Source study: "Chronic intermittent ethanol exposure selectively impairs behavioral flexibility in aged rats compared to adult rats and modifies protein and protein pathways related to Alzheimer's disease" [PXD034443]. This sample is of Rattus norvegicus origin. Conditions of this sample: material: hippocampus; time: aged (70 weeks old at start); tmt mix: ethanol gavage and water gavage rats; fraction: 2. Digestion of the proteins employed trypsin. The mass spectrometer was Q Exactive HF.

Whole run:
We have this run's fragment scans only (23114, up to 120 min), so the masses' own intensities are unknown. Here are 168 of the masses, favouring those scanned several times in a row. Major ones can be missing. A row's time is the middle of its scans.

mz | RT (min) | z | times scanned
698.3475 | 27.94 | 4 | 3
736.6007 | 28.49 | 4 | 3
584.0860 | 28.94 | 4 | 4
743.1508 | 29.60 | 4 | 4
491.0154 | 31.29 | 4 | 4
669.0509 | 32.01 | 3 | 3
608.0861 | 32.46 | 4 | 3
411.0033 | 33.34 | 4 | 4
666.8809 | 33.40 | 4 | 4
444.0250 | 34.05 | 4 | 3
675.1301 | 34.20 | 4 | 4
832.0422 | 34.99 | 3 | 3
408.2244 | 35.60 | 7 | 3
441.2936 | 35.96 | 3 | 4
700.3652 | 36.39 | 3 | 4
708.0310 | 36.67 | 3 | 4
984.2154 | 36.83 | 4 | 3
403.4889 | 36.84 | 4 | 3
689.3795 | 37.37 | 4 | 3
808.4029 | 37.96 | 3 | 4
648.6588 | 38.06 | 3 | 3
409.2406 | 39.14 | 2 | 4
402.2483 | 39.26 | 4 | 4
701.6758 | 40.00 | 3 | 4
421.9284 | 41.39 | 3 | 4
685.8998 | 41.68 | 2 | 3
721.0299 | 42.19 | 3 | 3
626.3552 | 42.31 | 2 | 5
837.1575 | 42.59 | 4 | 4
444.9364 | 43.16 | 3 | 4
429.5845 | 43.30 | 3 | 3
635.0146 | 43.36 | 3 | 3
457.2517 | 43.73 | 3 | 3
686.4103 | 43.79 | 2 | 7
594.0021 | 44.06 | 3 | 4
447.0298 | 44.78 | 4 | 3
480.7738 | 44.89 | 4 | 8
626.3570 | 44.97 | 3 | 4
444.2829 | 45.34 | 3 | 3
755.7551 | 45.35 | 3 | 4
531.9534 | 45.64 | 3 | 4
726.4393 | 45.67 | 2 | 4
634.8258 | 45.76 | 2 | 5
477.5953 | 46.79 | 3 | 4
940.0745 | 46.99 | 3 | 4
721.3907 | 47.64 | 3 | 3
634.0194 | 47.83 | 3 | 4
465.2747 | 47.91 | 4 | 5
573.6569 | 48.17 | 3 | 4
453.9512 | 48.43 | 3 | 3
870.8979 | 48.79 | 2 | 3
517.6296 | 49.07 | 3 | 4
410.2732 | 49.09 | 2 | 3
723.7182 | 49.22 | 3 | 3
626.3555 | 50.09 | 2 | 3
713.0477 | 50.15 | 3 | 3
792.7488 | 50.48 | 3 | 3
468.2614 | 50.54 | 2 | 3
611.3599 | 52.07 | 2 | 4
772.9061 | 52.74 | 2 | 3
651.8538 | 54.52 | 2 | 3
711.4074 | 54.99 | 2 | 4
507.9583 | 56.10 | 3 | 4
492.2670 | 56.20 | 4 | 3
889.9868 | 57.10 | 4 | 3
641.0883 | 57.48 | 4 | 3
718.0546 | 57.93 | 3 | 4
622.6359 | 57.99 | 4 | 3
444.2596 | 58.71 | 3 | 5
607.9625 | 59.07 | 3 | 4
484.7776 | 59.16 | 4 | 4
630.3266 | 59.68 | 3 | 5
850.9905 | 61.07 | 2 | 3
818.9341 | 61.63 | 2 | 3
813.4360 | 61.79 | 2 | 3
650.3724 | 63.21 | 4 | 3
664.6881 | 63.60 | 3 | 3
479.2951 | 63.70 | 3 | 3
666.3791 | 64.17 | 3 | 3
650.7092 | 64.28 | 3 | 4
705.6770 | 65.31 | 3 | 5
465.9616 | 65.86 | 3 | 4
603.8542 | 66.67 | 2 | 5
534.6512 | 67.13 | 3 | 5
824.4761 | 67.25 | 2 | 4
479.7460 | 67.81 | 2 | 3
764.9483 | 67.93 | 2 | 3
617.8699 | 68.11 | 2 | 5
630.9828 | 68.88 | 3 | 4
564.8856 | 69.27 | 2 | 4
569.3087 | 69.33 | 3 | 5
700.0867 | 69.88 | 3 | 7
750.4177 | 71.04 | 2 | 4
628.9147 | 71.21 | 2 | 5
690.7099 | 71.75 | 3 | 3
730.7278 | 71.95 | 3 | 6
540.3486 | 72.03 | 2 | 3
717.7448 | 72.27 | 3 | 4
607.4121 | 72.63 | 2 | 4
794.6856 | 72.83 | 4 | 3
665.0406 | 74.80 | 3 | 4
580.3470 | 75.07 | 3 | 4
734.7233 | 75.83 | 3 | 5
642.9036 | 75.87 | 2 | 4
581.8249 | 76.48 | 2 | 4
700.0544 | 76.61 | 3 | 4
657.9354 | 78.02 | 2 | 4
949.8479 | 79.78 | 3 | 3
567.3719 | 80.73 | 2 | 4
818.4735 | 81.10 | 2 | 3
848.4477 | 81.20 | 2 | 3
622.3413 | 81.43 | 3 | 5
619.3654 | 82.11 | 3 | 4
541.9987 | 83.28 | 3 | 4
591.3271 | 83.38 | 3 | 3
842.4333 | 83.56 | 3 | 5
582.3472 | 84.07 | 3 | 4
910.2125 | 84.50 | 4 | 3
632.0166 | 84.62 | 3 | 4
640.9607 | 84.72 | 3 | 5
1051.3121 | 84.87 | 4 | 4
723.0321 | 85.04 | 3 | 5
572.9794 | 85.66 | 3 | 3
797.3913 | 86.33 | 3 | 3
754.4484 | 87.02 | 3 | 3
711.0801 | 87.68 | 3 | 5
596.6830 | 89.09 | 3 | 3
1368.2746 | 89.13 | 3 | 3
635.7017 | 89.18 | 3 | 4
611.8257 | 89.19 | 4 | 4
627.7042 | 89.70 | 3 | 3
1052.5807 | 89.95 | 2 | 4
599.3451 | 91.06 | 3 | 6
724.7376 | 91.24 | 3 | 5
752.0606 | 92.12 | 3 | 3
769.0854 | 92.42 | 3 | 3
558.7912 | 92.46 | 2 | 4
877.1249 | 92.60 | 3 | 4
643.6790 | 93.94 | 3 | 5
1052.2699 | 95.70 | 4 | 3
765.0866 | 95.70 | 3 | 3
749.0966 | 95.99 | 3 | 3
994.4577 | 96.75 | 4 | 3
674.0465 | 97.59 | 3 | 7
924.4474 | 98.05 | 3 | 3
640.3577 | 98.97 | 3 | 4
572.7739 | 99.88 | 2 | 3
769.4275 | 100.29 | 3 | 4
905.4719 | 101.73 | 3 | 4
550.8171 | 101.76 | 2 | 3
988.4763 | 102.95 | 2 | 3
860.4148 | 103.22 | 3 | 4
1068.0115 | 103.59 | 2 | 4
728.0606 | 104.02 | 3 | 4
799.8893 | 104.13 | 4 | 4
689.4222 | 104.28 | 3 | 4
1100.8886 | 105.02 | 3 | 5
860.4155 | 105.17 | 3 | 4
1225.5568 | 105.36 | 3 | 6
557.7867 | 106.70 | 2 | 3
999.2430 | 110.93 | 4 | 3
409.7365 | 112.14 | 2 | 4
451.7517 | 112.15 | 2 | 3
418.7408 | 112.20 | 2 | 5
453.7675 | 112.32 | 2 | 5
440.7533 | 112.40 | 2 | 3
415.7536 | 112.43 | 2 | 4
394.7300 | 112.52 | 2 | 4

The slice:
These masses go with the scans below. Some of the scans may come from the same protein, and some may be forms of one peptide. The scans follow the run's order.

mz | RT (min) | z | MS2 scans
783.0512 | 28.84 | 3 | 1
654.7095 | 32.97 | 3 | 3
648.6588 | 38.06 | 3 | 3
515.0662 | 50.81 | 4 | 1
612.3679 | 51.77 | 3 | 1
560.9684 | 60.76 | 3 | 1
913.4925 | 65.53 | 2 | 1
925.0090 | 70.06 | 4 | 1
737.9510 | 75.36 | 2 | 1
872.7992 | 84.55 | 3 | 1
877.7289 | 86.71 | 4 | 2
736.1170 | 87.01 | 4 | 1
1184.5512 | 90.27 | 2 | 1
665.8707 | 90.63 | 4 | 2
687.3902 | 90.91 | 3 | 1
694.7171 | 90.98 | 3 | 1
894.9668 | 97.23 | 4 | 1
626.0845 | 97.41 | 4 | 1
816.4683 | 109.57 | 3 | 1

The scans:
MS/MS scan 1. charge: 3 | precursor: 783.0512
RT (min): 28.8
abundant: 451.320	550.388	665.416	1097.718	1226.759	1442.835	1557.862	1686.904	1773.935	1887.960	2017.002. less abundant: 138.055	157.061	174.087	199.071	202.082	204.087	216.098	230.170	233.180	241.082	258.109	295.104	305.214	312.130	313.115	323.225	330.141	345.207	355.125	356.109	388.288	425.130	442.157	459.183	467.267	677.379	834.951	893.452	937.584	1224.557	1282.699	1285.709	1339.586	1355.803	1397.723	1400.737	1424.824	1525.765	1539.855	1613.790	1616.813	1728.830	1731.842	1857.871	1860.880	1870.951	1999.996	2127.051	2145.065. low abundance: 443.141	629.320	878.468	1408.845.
Annotated peaks:
174.087: a2
202.082: b2
216.098: internal SQ
258.109: internal QE
305.214: whole tag
312.130: b3-H2O
313.115: b3-NH3
330.141: b3
442.157: b4-NH3
451.320: y1
459.183: b4
550.388: y2
665.416: y3
677.379: internal EK(+304.21)D
834.951: y9-H2O^2
878.468: y10-H2O^2
1097.718: y4
1226.759: y5
1355.803: y6
1424.824: y7-H2O
1442.835: y7
1539.855: y8-H2O
1557.862: y8
1686.904: y9
1773.935: y10
1870.951: y11-H2O
1999.996: y12-H2O
Call: NSQEDSEDSEEK(+304.21)DVK(+304.21)
Estimated probability: 0.99

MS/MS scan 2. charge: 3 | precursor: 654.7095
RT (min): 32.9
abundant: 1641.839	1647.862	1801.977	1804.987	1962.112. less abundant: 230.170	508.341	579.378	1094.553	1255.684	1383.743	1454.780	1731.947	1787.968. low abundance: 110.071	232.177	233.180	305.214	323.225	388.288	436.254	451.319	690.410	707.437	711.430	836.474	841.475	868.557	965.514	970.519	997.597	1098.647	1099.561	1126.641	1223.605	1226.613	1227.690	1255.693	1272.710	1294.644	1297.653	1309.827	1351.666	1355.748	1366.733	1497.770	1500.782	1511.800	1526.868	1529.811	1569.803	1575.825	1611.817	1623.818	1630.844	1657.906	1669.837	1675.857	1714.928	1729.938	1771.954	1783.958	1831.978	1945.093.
Annotated peaks:
305.214: whole tag
436.254: b1
451.319: y1
508.341: y2
579.378: y3
690.410: y4-NH3
707.437: y4
836.474: y5
868.557: b2
965.514: y6
997.597: b3
1098.647: a4
1126.641: b4
1227.690: a5
1255.684: b5
1355.748: a6
1383.743: b6
1454.780: b7
1511.800: b8
1526.868: y8
1962.112: precursor
Call: (+304.21)-MK(+304.21)EEEQAGK(+304.21)
Estimated probability: 0.99

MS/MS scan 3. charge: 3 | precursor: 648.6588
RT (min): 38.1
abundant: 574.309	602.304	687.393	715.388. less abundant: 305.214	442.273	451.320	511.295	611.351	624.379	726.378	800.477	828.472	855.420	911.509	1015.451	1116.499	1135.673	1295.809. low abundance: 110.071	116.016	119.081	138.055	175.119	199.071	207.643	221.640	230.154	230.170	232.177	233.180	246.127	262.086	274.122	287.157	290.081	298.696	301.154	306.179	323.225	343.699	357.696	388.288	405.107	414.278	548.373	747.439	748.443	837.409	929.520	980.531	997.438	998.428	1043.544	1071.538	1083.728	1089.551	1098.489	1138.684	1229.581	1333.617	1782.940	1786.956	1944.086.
Annotated peaks:
110.071: Imm-H
221.640: b1^2
246.127: internal C(+57.02)L-CO
262.086: internal TC(+57.02)
274.122: internal C(+57.02)L
290.081: internal C(+57.02)E
305.214: whole tag
306.179: y2^2
405.107: internal C(+57.02)ED
414.278: a1
442.273: b1
451.320: y1
574.309: a2
602.304: b2
611.351: y2
687.393: a3
715.388: b3
726.378: y3
800.477: a4
828.472: b4
837.409: y4-H2O
855.420: y4
911.509: b5-H2O
929.520: b5
997.438: y5-H2O
998.428: y5-NH3
1015.451: y5
1071.538: b6-H2O
1089.551: b6
1098.489: y6-H2O
1116.499: y6
1229.581: y7
1333.617: b8
Call: (+304.21)-HC(+57.02)LLTC(+57.02)EDC(+57.02)K(+304.21)
Estimated probability: 0.99

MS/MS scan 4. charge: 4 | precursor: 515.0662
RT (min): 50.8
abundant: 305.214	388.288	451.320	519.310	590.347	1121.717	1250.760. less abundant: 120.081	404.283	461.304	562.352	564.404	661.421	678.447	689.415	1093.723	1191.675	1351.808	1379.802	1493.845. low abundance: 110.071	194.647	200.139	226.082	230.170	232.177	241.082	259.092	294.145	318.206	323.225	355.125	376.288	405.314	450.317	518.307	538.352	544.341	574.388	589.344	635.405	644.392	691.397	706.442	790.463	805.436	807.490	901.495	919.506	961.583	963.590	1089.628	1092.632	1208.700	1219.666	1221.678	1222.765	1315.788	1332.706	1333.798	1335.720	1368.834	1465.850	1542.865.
Annotated peaks:
241.082: internal EE-H2O
259.092: internal EE
305.214: whole tag
376.288: a1
404.283: b1
451.320: y1
519.310: b2
562.352: a3
564.404: y2
590.347: b3
661.421: y3-NH3
678.447: y3
689.415: b4
691.397: internal K(+304.21)EE
790.463: y4-NH3
805.436: internal K(+304.21)EEN
807.490: y4
919.506: y5-NH3
1093.723: a5
1121.717: b5
1222.765: a6
1250.760: b6
1351.808: y6-NH3
1368.834: y6
1379.802: b7
1465.850: a8
1493.845: b8
Call: (+304.21)-VDAVK(+304.21)EENLK(+304.21)
Estimated probability: 0.99

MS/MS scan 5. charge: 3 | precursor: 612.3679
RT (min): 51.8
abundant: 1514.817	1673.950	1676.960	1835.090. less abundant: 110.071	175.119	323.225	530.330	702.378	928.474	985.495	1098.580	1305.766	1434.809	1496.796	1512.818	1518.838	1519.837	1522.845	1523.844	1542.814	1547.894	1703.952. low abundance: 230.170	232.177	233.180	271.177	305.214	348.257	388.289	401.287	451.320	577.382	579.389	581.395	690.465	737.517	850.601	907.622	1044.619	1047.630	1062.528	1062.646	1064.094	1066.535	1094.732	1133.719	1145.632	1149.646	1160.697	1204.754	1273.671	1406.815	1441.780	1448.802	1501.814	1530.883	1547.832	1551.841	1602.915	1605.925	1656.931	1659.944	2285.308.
Annotated peaks:
175.119: y1
271.177: y2-NH3
305.214: whole tag
401.287: y3
530.330: y4
702.378: y6
737.517: b1
850.601: b2
907.622: b3
928.474: y8
985.495: y9
1098.580: y10
1133.719: b5
1305.766: b7
1406.815: a8
1434.809: b8
1547.894: b9
1835.090: precursor
Call: (+304.21)-K(+304.21)LGPEGDELIR
Estimated probability: 0.99

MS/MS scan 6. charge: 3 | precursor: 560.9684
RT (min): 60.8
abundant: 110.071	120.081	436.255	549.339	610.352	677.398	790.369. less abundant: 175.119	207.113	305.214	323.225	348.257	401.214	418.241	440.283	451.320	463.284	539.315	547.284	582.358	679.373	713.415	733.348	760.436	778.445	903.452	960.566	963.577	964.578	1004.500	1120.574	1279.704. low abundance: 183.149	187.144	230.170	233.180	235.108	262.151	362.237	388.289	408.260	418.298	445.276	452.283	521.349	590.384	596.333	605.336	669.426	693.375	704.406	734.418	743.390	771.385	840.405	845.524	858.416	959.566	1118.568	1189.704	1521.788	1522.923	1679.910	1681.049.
Annotated peaks:
175.119: y1
262.151: y2
305.214: whole tag
401.214: y4-NH3
408.260: a1
418.241: y4
436.255: b1
521.349: a2
547.284: y5
549.339: b2
677.398: b3
733.348: y7
760.436: b4-H2O
778.445: b4
790.369: y8
903.452: y9
1004.500: y10
Call: (+304.21)-MLQTLGGEEGVSR
Estimated probability: 0.99

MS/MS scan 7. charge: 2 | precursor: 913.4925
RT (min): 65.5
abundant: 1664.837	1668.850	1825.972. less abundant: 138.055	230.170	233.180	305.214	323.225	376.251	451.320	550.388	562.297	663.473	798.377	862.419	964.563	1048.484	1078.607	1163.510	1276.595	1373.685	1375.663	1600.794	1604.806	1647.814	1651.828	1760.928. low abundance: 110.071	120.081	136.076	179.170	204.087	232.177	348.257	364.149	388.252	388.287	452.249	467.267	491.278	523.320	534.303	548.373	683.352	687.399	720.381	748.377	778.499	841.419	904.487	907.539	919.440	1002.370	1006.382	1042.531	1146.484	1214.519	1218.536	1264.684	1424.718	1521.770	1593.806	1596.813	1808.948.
Annotated peaks:
305.214: whole tag
451.320: y1
534.303: a2
550.388: y2
562.297: b2
663.473: y3
720.381: a3
748.377: b3
778.499: y4
862.419: b4
904.487: precursor-H2O^2
907.539: y5
919.440: b5
964.563: y6
1048.484: b6
1078.607: y7
1146.484: b7-NH3
1163.510: b7
1264.684: y8
1276.595: b8
1375.663: b9
1424.718: y9
1825.972: precursor
Call: (+304.21)-PC(+57.02)WNGEDIVK(+304.21)
Estimated probability: 0.99

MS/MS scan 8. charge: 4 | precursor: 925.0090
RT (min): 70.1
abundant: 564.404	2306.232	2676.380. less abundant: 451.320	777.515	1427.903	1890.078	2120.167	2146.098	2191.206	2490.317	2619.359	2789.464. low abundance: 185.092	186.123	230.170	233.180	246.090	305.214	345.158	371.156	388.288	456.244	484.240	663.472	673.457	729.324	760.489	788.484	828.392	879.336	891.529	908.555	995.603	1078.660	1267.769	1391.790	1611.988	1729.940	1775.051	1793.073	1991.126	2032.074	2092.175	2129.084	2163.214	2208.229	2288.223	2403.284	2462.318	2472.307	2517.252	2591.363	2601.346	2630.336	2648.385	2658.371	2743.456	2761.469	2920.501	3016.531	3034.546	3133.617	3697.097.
Annotated peaks:
185.092: internal PS
246.090: internal MN
305.214: whole tag
345.158: internal MNV
371.156: internal ADPS
451.320: y1
484.240: internal PSEGL
564.404: y2
663.472: y3
760.489: y4-NH3
777.515: y4
891.529: y5-NH3
908.555: y5
995.603: b3
1078.660: y7
1391.790: y10
1427.903: b4
1611.988: b6
1775.051: b7
1890.078: b8
1991.126: b9
2092.175: a10
2120.167: b10
2163.214: a11
2191.206: b11
2288.223: b12-H2O
2306.232: b12
2403.284: b13
2462.318: a14
2472.307: b14-H2O
2490.317: b14
2591.363: a15
2601.346: b15-H2O
2619.359: b15
2648.385: a16
2658.371: b16-H2O
2676.380: b16
2761.469: a17
2789.464: b17
2920.501: b18
3016.531: b19-H2O
3034.546: b19
3133.617: b20
Call: (+304.21)-EK(+304.21)EK(+304.21)PSYDTEADPSEGLMNVLK(+304.21)
Estimated probability: 0.99

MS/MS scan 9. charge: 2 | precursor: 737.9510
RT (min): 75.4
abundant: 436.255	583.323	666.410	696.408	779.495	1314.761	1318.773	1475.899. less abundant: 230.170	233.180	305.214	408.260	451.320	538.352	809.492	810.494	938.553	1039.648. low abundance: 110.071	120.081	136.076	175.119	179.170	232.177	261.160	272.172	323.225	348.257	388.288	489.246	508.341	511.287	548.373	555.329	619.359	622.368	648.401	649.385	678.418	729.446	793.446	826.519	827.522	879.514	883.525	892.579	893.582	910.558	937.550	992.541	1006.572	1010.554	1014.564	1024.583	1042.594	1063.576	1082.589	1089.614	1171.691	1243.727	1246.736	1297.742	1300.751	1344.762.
Annotated peaks:
120.081: Imm-F
261.160: internal FI
305.214: whole tag
408.260: a1
436.255: b1
451.320: y1
538.352: y2
555.329: a2
583.323: b2
648.401: y3-H2O
649.385: y3-NH3
666.410: y3
696.408: b3
779.495: y4
809.492: b4
892.579: y5
937.550: b5
1006.572: b6-H2O
1024.583: b6
1039.648: y6
Call: (+304.21)-MFILQSK(+304.21)
Estimated probability: 0.99

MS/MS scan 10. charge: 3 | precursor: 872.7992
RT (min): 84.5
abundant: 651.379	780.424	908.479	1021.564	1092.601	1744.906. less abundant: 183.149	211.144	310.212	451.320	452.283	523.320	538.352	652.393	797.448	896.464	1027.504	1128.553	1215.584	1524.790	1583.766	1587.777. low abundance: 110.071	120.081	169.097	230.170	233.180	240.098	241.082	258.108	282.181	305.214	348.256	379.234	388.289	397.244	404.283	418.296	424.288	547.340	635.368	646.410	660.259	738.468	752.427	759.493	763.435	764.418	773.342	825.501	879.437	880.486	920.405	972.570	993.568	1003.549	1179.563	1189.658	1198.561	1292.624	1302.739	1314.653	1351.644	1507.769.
Annotated peaks:
120.081: Imm-F
169.097: internal AP
183.149: internal PL-CO
211.144: internal PL
240.098: internal QE-H2O
258.108: internal QE
282.181: internal IAP
305.214: whole tag
310.212: internal PLV
397.244: internal PLVS
424.288: a1
451.320: y1
452.283: b1
523.320: b2
538.352: y2
635.368: y3-NH3
651.379: b3
652.393: y3
752.427: a4
764.418: y4-NH3
780.424: b4
879.437: y5-NH3
880.486: a5
896.464: y5
908.479: b5
993.568: a6
1003.549: b6-H2O
1021.564: b6
1027.504: y6
1092.601: b7
1128.553: y7
1189.658: b8
1198.561: y8-NH3
1215.584: y8
1302.739: b9
1314.653: y9
1507.769: y11-NH3
1524.790: y11
Call: (+304.21)-FAQEQIAPLVSTMDENSK(+304.21)
Estimated probability: 0.99

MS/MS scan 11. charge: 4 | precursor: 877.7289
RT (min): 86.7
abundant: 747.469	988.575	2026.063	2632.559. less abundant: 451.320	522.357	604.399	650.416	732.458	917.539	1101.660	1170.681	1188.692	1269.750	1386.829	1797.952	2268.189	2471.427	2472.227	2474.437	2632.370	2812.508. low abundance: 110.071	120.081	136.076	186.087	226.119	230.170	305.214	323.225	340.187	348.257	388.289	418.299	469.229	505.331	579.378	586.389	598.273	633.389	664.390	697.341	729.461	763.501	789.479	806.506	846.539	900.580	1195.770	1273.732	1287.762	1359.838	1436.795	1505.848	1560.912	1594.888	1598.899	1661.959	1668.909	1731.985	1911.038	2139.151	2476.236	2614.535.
Annotated peaks:
186.087: internal QG
226.119: internal PQ
305.214: whole tag
340.187: internal PLE
418.299: b1
451.320: y1
469.229: internal PLEE
505.331: b2
522.357: y2
586.389: b3-H2O
598.273: internal PLEEE
604.399: b3
633.389: y3-NH3
650.416: y3
697.341: internal PLEEEV
729.461: y4-H2O
732.458: b4
747.469: y4
789.479: b5
846.539: y5
917.539: b6
988.575: b7
1101.660: b8
1170.681: b9-H2O
1188.692: b9
1269.750: b10-H2O
1287.762: b10
1386.829: b11
Call: (+304.21)-LSVQGQAISVVGSQSTMSPLEEEVPQAK(+304.21)
Estimated probability: 0.99

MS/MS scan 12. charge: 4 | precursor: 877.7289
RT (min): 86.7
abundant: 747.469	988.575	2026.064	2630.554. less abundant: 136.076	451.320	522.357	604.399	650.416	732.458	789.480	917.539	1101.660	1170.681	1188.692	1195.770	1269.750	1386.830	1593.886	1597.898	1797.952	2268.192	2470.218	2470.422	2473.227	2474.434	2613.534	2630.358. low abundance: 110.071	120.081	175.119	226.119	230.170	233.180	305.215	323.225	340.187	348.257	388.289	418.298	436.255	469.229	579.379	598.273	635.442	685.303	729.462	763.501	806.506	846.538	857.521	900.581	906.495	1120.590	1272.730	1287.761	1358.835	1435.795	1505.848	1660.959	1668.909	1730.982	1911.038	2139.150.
The same precursor as scan 11 and at about the same time. Recurring here: that scan's b9, b10, b11, y1, y2, y3, y4 and y5.
Annotated peaks:
226.119: internal PQ
305.215: whole tag
340.187: internal PLE
418.298: b1
451.320: y1
469.229: internal PLEE
522.357: y2
598.273: internal PLEEE
604.399: b3
650.416: y3
729.462: y4-H2O
732.458: b4
747.469: y4
789.480: b5
846.538: y5
917.539: b6
988.575: b7
1101.660: b8
1170.681: b9-H2O
1188.692: b9
1269.750: b10-H2O
1287.761: b10
1358.835: a11
1386.830: b11
Call: (+304.21)-LSVQGQAISVVGSQSTMSPLEEEVPQAK(+304.21)
Estimated probability: 0.99

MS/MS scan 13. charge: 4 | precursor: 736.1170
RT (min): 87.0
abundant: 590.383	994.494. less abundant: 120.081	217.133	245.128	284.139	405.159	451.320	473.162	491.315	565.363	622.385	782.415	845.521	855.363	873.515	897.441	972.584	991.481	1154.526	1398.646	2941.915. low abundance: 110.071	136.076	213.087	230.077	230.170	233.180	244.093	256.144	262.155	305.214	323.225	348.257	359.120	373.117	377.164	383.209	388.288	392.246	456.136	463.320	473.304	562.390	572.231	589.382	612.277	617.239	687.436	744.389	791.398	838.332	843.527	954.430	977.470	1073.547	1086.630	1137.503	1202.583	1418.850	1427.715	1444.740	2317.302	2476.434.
Annotated peaks:
120.081: Imm-F
213.087: internal PD
217.133: internal PF-CO
230.077: internal ND
244.093: internal DQ
245.128: internal PF
256.144: internal PW-CO
284.139: internal PW
305.214: whole tag
359.120: internal DQD
373.117: internal C(+57.02)PD
383.209: internal VPW
392.246: b1
405.159: internal PFC(+57.02)
451.320: y1
463.320: a2
473.162: internal NDQD
473.304: b2-H2O
491.315: b2
562.390: a3
565.363: y2
590.383: b3
612.277: internal PWVND
617.239: internal PFC(+57.02)PD
622.385: y3
687.436: b4
782.415: y4
845.521: a5
873.515: b5
897.441: y5
972.584: b6
977.470: y6-NH3
994.494: y6
1086.630: b7
1137.503: y7-NH3
1154.526: y7
1398.646: y9
1427.715: b10-NH3
1444.740: b10
Call: (+304.21)-SVVPWVNDQDVPFC(+57.02)PDC(+57.02)GNK(+304.21)
Estimated probability: 0.99

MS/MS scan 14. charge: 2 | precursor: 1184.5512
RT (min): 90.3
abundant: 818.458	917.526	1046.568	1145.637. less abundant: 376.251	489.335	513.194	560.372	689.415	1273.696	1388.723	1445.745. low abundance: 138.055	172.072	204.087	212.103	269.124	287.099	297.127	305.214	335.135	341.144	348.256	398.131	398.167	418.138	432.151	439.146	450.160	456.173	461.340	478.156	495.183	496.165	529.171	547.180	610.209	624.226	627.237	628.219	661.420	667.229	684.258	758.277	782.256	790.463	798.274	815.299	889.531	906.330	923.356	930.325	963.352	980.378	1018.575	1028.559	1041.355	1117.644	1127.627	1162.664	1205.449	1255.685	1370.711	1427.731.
Annotated peaks:
172.072: internal GN
212.103: internal PN
269.124: internal GPN
287.099: internal DGN
297.127: y2
305.214: whole tag
341.144: internal PNE
348.256: a1
376.251: b1
398.167: internal QDGP
418.138: internal DGNM
456.173: internal PNED
461.340: a2
489.335: b2
513.194: internal PNEDG
560.372: b3
627.237: internal PNEDGN
661.420: a4
689.415: b4
790.463: a5
818.458: b5
889.531: a6
906.330: y8-NH3
917.526: b6
923.356: y8
963.352: y9-NH3
980.378: y9
1018.575: a7
1028.559: b7-H2O
1046.568: b7
1117.644: a8
1127.627: b8-H2O
1145.637: b8
1205.449: y11-H2O
1255.685: b9-H2O
1273.696: b9
1370.711: b10-H2O
1388.723: b10
1427.731: b11-H2O
1445.745: b11
Call: (+304.21)-ALAEEVEVQDGPNEDGNMF
Estimated probability: 0.99

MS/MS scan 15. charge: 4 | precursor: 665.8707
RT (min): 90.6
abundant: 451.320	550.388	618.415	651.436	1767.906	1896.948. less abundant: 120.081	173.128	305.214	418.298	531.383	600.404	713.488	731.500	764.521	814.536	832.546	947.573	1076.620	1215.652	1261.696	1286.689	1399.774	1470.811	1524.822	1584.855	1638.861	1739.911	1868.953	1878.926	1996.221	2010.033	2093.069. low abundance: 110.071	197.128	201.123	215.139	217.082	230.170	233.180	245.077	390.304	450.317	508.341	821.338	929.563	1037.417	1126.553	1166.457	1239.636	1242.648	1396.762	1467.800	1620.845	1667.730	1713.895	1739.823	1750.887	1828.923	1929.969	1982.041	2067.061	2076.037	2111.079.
Annotated peaks: no ion series assigned
Call: no peptide assigned

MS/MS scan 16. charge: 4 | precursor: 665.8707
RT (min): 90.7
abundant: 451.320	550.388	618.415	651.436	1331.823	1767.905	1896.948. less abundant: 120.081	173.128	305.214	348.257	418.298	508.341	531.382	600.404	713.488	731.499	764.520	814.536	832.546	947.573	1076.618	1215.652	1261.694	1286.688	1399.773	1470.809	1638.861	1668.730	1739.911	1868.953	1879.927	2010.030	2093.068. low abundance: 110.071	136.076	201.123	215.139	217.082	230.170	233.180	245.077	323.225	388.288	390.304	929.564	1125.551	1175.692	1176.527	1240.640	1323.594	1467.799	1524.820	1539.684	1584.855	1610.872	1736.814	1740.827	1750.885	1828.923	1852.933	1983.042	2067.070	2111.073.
Annotated peaks: no ion series assigned
Call: no confident match

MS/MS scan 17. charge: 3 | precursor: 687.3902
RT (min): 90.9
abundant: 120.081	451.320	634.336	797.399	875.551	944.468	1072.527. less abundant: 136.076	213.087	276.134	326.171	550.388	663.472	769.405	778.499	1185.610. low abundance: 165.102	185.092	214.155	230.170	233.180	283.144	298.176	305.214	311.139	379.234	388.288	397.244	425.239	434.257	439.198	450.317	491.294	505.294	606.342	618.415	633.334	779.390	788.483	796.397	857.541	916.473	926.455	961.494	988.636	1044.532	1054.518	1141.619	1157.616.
Annotated peaks:
120.081: Imm-F
136.076: Imm-Y
185.092: internal PD-CO
213.087: internal PD
276.134: internal FQ
283.144: internal YF-CO
305.214: whole tag
311.139: internal YF
326.171: internal LPD
425.239: internal PDLV
434.257: b1
439.198: internal YFQ
451.320: y1
505.294: b2
550.388: y2
606.342: a3
634.336: b3
663.472: y3
769.405: a4
778.499: y4
779.390: b4-H2O
797.399: b4
857.541: y5-H2O
875.551: y5
916.473: a5
926.455: b5-H2O
944.468: b5
988.636: y6
1044.532: a6
1054.518: b6-H2O
1072.527: b6
1157.616: a7
1185.610: b7
Call: (+304.21)-EAEYFQLPDLVK(+304.21)
Estimated probability: 0.99

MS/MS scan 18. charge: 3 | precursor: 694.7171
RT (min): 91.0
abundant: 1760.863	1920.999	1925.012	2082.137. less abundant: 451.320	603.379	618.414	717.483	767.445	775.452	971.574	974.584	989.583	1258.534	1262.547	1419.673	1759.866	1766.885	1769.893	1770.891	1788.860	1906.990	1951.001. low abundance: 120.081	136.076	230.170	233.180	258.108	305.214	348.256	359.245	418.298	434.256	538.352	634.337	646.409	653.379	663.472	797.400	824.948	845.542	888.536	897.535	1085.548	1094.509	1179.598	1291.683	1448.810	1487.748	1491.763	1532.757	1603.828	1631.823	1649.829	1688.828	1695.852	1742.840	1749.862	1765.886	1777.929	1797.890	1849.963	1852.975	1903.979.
Annotated peaks:
120.081: Imm-F
136.076: Imm-Y
305.214: whole tag
434.256: b1
451.320: y1
634.337: b3
663.472: y3
797.400: b4
824.948: y11^2
897.535: y5
1419.673: b9
1448.810: y9
1532.757: b10
1603.828: a11
1631.823: b11
2082.137: precursor
Call: (+304.21)-EAEYFQLPDLVK(+304.21) with a sodium ion in place of a proton (+21.982 Da) (unlocalised)
Estimated probability: 0.40

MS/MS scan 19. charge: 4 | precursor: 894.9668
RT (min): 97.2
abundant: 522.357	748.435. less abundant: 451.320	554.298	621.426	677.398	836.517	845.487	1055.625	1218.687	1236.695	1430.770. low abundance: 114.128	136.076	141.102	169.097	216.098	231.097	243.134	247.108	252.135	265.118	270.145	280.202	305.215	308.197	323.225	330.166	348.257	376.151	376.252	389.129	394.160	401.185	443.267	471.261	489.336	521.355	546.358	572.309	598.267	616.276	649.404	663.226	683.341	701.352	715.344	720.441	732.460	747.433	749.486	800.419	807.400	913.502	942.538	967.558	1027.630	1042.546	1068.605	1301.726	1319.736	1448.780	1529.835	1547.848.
Annotated peaks:
136.076: Imm-Y
141.102: internal AP-CO
169.097: internal AP
216.098: internal SQ
231.097: internal TE
243.134: internal LE
247.108: internal YT-H2O
252.135: internal TPA-H2O
265.118: internal YT
270.145: internal TPA
305.215: whole tag
308.197: internal PPI
330.166: internal TEV
348.257: a1
376.151: internal YTE-H2O
376.252: b1
389.129: internal DDGT
394.160: internal YTE
401.185: internal PATM
451.320: y1
471.261: internal PPIY
489.336: b2
522.357: y2
546.358: b3
572.309: internal PPIYT
616.276: internal PATMSQ
621.426: y3
649.404: a4
677.398: b4
701.352: internal PPIYTE
720.441: a5
732.460: y4-NH3
748.435: b5
749.486: y4
836.517: y5
845.487: b6
942.538: b7
967.558: y6
1027.630: a8
1055.625: b8
1068.605: y7
1218.687: b9
1236.695: y9
1301.726: b10-H2O
1319.736: b10
1430.770: b11-H2O
1448.780: b11
1529.835: b12-H2O
1547.848: b12
Call: (+304.21)-AIGMAPPIYTEVLEYDDGTPATMSQVAK(+304.21)
Estimated probability: 0.99

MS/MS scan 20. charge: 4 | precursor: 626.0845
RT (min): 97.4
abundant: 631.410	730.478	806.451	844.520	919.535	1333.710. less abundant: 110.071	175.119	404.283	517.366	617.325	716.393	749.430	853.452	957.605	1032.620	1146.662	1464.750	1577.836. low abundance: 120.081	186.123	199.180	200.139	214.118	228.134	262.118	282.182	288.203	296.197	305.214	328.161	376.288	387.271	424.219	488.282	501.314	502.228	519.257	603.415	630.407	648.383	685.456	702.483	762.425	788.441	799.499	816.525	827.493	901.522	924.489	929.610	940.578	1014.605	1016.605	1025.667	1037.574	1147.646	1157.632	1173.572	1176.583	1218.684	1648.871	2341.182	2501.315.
Annotated peaks:
110.071: Imm-H
175.119: y1
305.214: whole tag
488.282: y4
617.325: y5
716.393: y6
853.452: y7
924.489: y8
1016.605: b6
1037.574: y9
1147.646: b7
1218.684: b8
1333.710: b9
1464.750: b10
1577.836: b11
1648.871: b12
2501.315: precursor
Call: (+304.21)-RLEEALMADMLAHVEELAR
Estimated probability: 0.99
Another precursor seems to contribute: (+304.21)-VINVNLIGTFNVIR, 3+, precursor 626.05. Ions: y2 288.203, y3 387.271, y4 501.314, b2 517.366, b3 631.410, y5 648.383, b4 730.478, y6 749.430, y7 806.451, b5 844.520, y8 919.535, b6 957.605, y9 1032.620, y10 1146.662

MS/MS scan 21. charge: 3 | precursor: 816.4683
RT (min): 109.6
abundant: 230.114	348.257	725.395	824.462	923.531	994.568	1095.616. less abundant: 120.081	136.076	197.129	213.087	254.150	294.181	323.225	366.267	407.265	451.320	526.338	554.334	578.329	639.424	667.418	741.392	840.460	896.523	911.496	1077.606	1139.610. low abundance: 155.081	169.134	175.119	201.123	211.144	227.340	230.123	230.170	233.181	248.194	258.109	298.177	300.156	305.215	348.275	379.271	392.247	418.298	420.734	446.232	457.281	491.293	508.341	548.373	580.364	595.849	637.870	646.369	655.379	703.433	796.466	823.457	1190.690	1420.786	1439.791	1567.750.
Annotated peaks:
120.081: Imm-F
169.134: internal PV-CO
197.129: internal PV
211.144: internal IP
213.087: y2-NH3
230.114: y2
294.181: internal PPV
305.215: whole tag
407.265: internal IPPV
457.281: internal PVIF
491.293: b1
554.334: internal PPVIF
578.329: b2
667.418: internal PPVIFL
725.395: b3
796.466: a4
824.462: b4
896.523: y8
923.531: b5
994.568: b6
1077.606: b7-H2O
1095.616: b7
1190.690: b8-H2O
1420.786: b10-H2O
Call: (+304.21)-WSFVVATITEIPPVIFLPN
Estimated probability: 0.99

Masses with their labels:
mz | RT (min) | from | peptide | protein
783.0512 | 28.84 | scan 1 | NSQEDSEDSEEK(+304.21)DVK(+304.21) | Nucks1
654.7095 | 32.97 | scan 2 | (+304.21)-MK(+304.21)EEEQAGK(+304.21) | Rwdd1
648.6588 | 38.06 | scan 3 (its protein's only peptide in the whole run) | (+304.21)-HC(+57.02)LLTC(+57.02)EDC(+57.02)K(+304.21) | Ociad2 (rests on one peptide)
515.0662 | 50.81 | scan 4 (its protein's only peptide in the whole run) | (+304.21)-VDAVK(+304.21)EENLK(+304.21) | Scoc (rests on one peptide)
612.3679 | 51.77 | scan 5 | (+304.21)-K(+304.21)LGPEGDELIR | Slc1a4
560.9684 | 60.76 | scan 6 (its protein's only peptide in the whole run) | (+304.21)-MLQTLGGEEGVSR | Gtf3c5 (rests on one peptide)
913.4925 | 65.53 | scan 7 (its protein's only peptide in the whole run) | (+304.21)-PC(+57.02)WNGEDIVK(+304.21) | Gpc5 (rests on one peptide)
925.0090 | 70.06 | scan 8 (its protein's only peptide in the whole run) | (+304.21)-EK(+304.21)EK(+304.21)PSYDTEADPSEGLMNVLK(+304.21) | Cacybp (rests on one peptide)
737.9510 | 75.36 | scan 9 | (+304.21)-MFILQSK(+304.21) | Pfdn1
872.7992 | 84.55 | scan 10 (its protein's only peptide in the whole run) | (+304.21)-FAQEQIAPLVSTMDENSK(+304.21) | Acadsb (rests on one peptide)
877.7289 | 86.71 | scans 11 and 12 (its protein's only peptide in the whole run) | (+304.21)-LSVQGQAISVVGSQSTMSPLEEEVPQAK(+304.21) | Sympk (rests on one peptide)
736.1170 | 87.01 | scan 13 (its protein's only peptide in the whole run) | (+304.21)-SVVPWVNDQDVPFC(+57.02)PDC(+57.02)GNK(+304.21) | Rbsn (rests on one peptide)
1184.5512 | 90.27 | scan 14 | (+304.21)-ALAEEVEVQDGPNEDGNMF | Cyc1
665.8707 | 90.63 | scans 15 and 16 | no label | -
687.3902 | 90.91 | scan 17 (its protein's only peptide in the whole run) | (+304.21)-EAEYFQLPDLVK(+304.21) | Kctd16 (rests on one peptide)
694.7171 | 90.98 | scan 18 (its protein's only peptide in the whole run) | (+304.21)-EAEYFQLPDLVK(+304.21) with a sodium ion in place of a proton (+21.982 Da) (unlocalised) (only a guess) | Kctd16, if the peptide is right (rests on one peptide)
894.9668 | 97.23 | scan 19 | (+304.21)-AIGMAPPIYTEVLEYDDGTPATMSQVAK(+304.21) | Cyc1
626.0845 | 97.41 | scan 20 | (+304.21)-RLEEALMADMLAHVEELAR | Mbd3
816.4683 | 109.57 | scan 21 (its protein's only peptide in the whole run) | (+304.21)-WSFVVATITEIPPVIFLPN | Hdac11 (rests on one peptide)

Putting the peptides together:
- Scans 14 and 19: 2 peptides of Cytochrome c-1 (Cyc1, D3ZFQ8). These scans cover residues 148-166 and 242-269 of its 326 residues.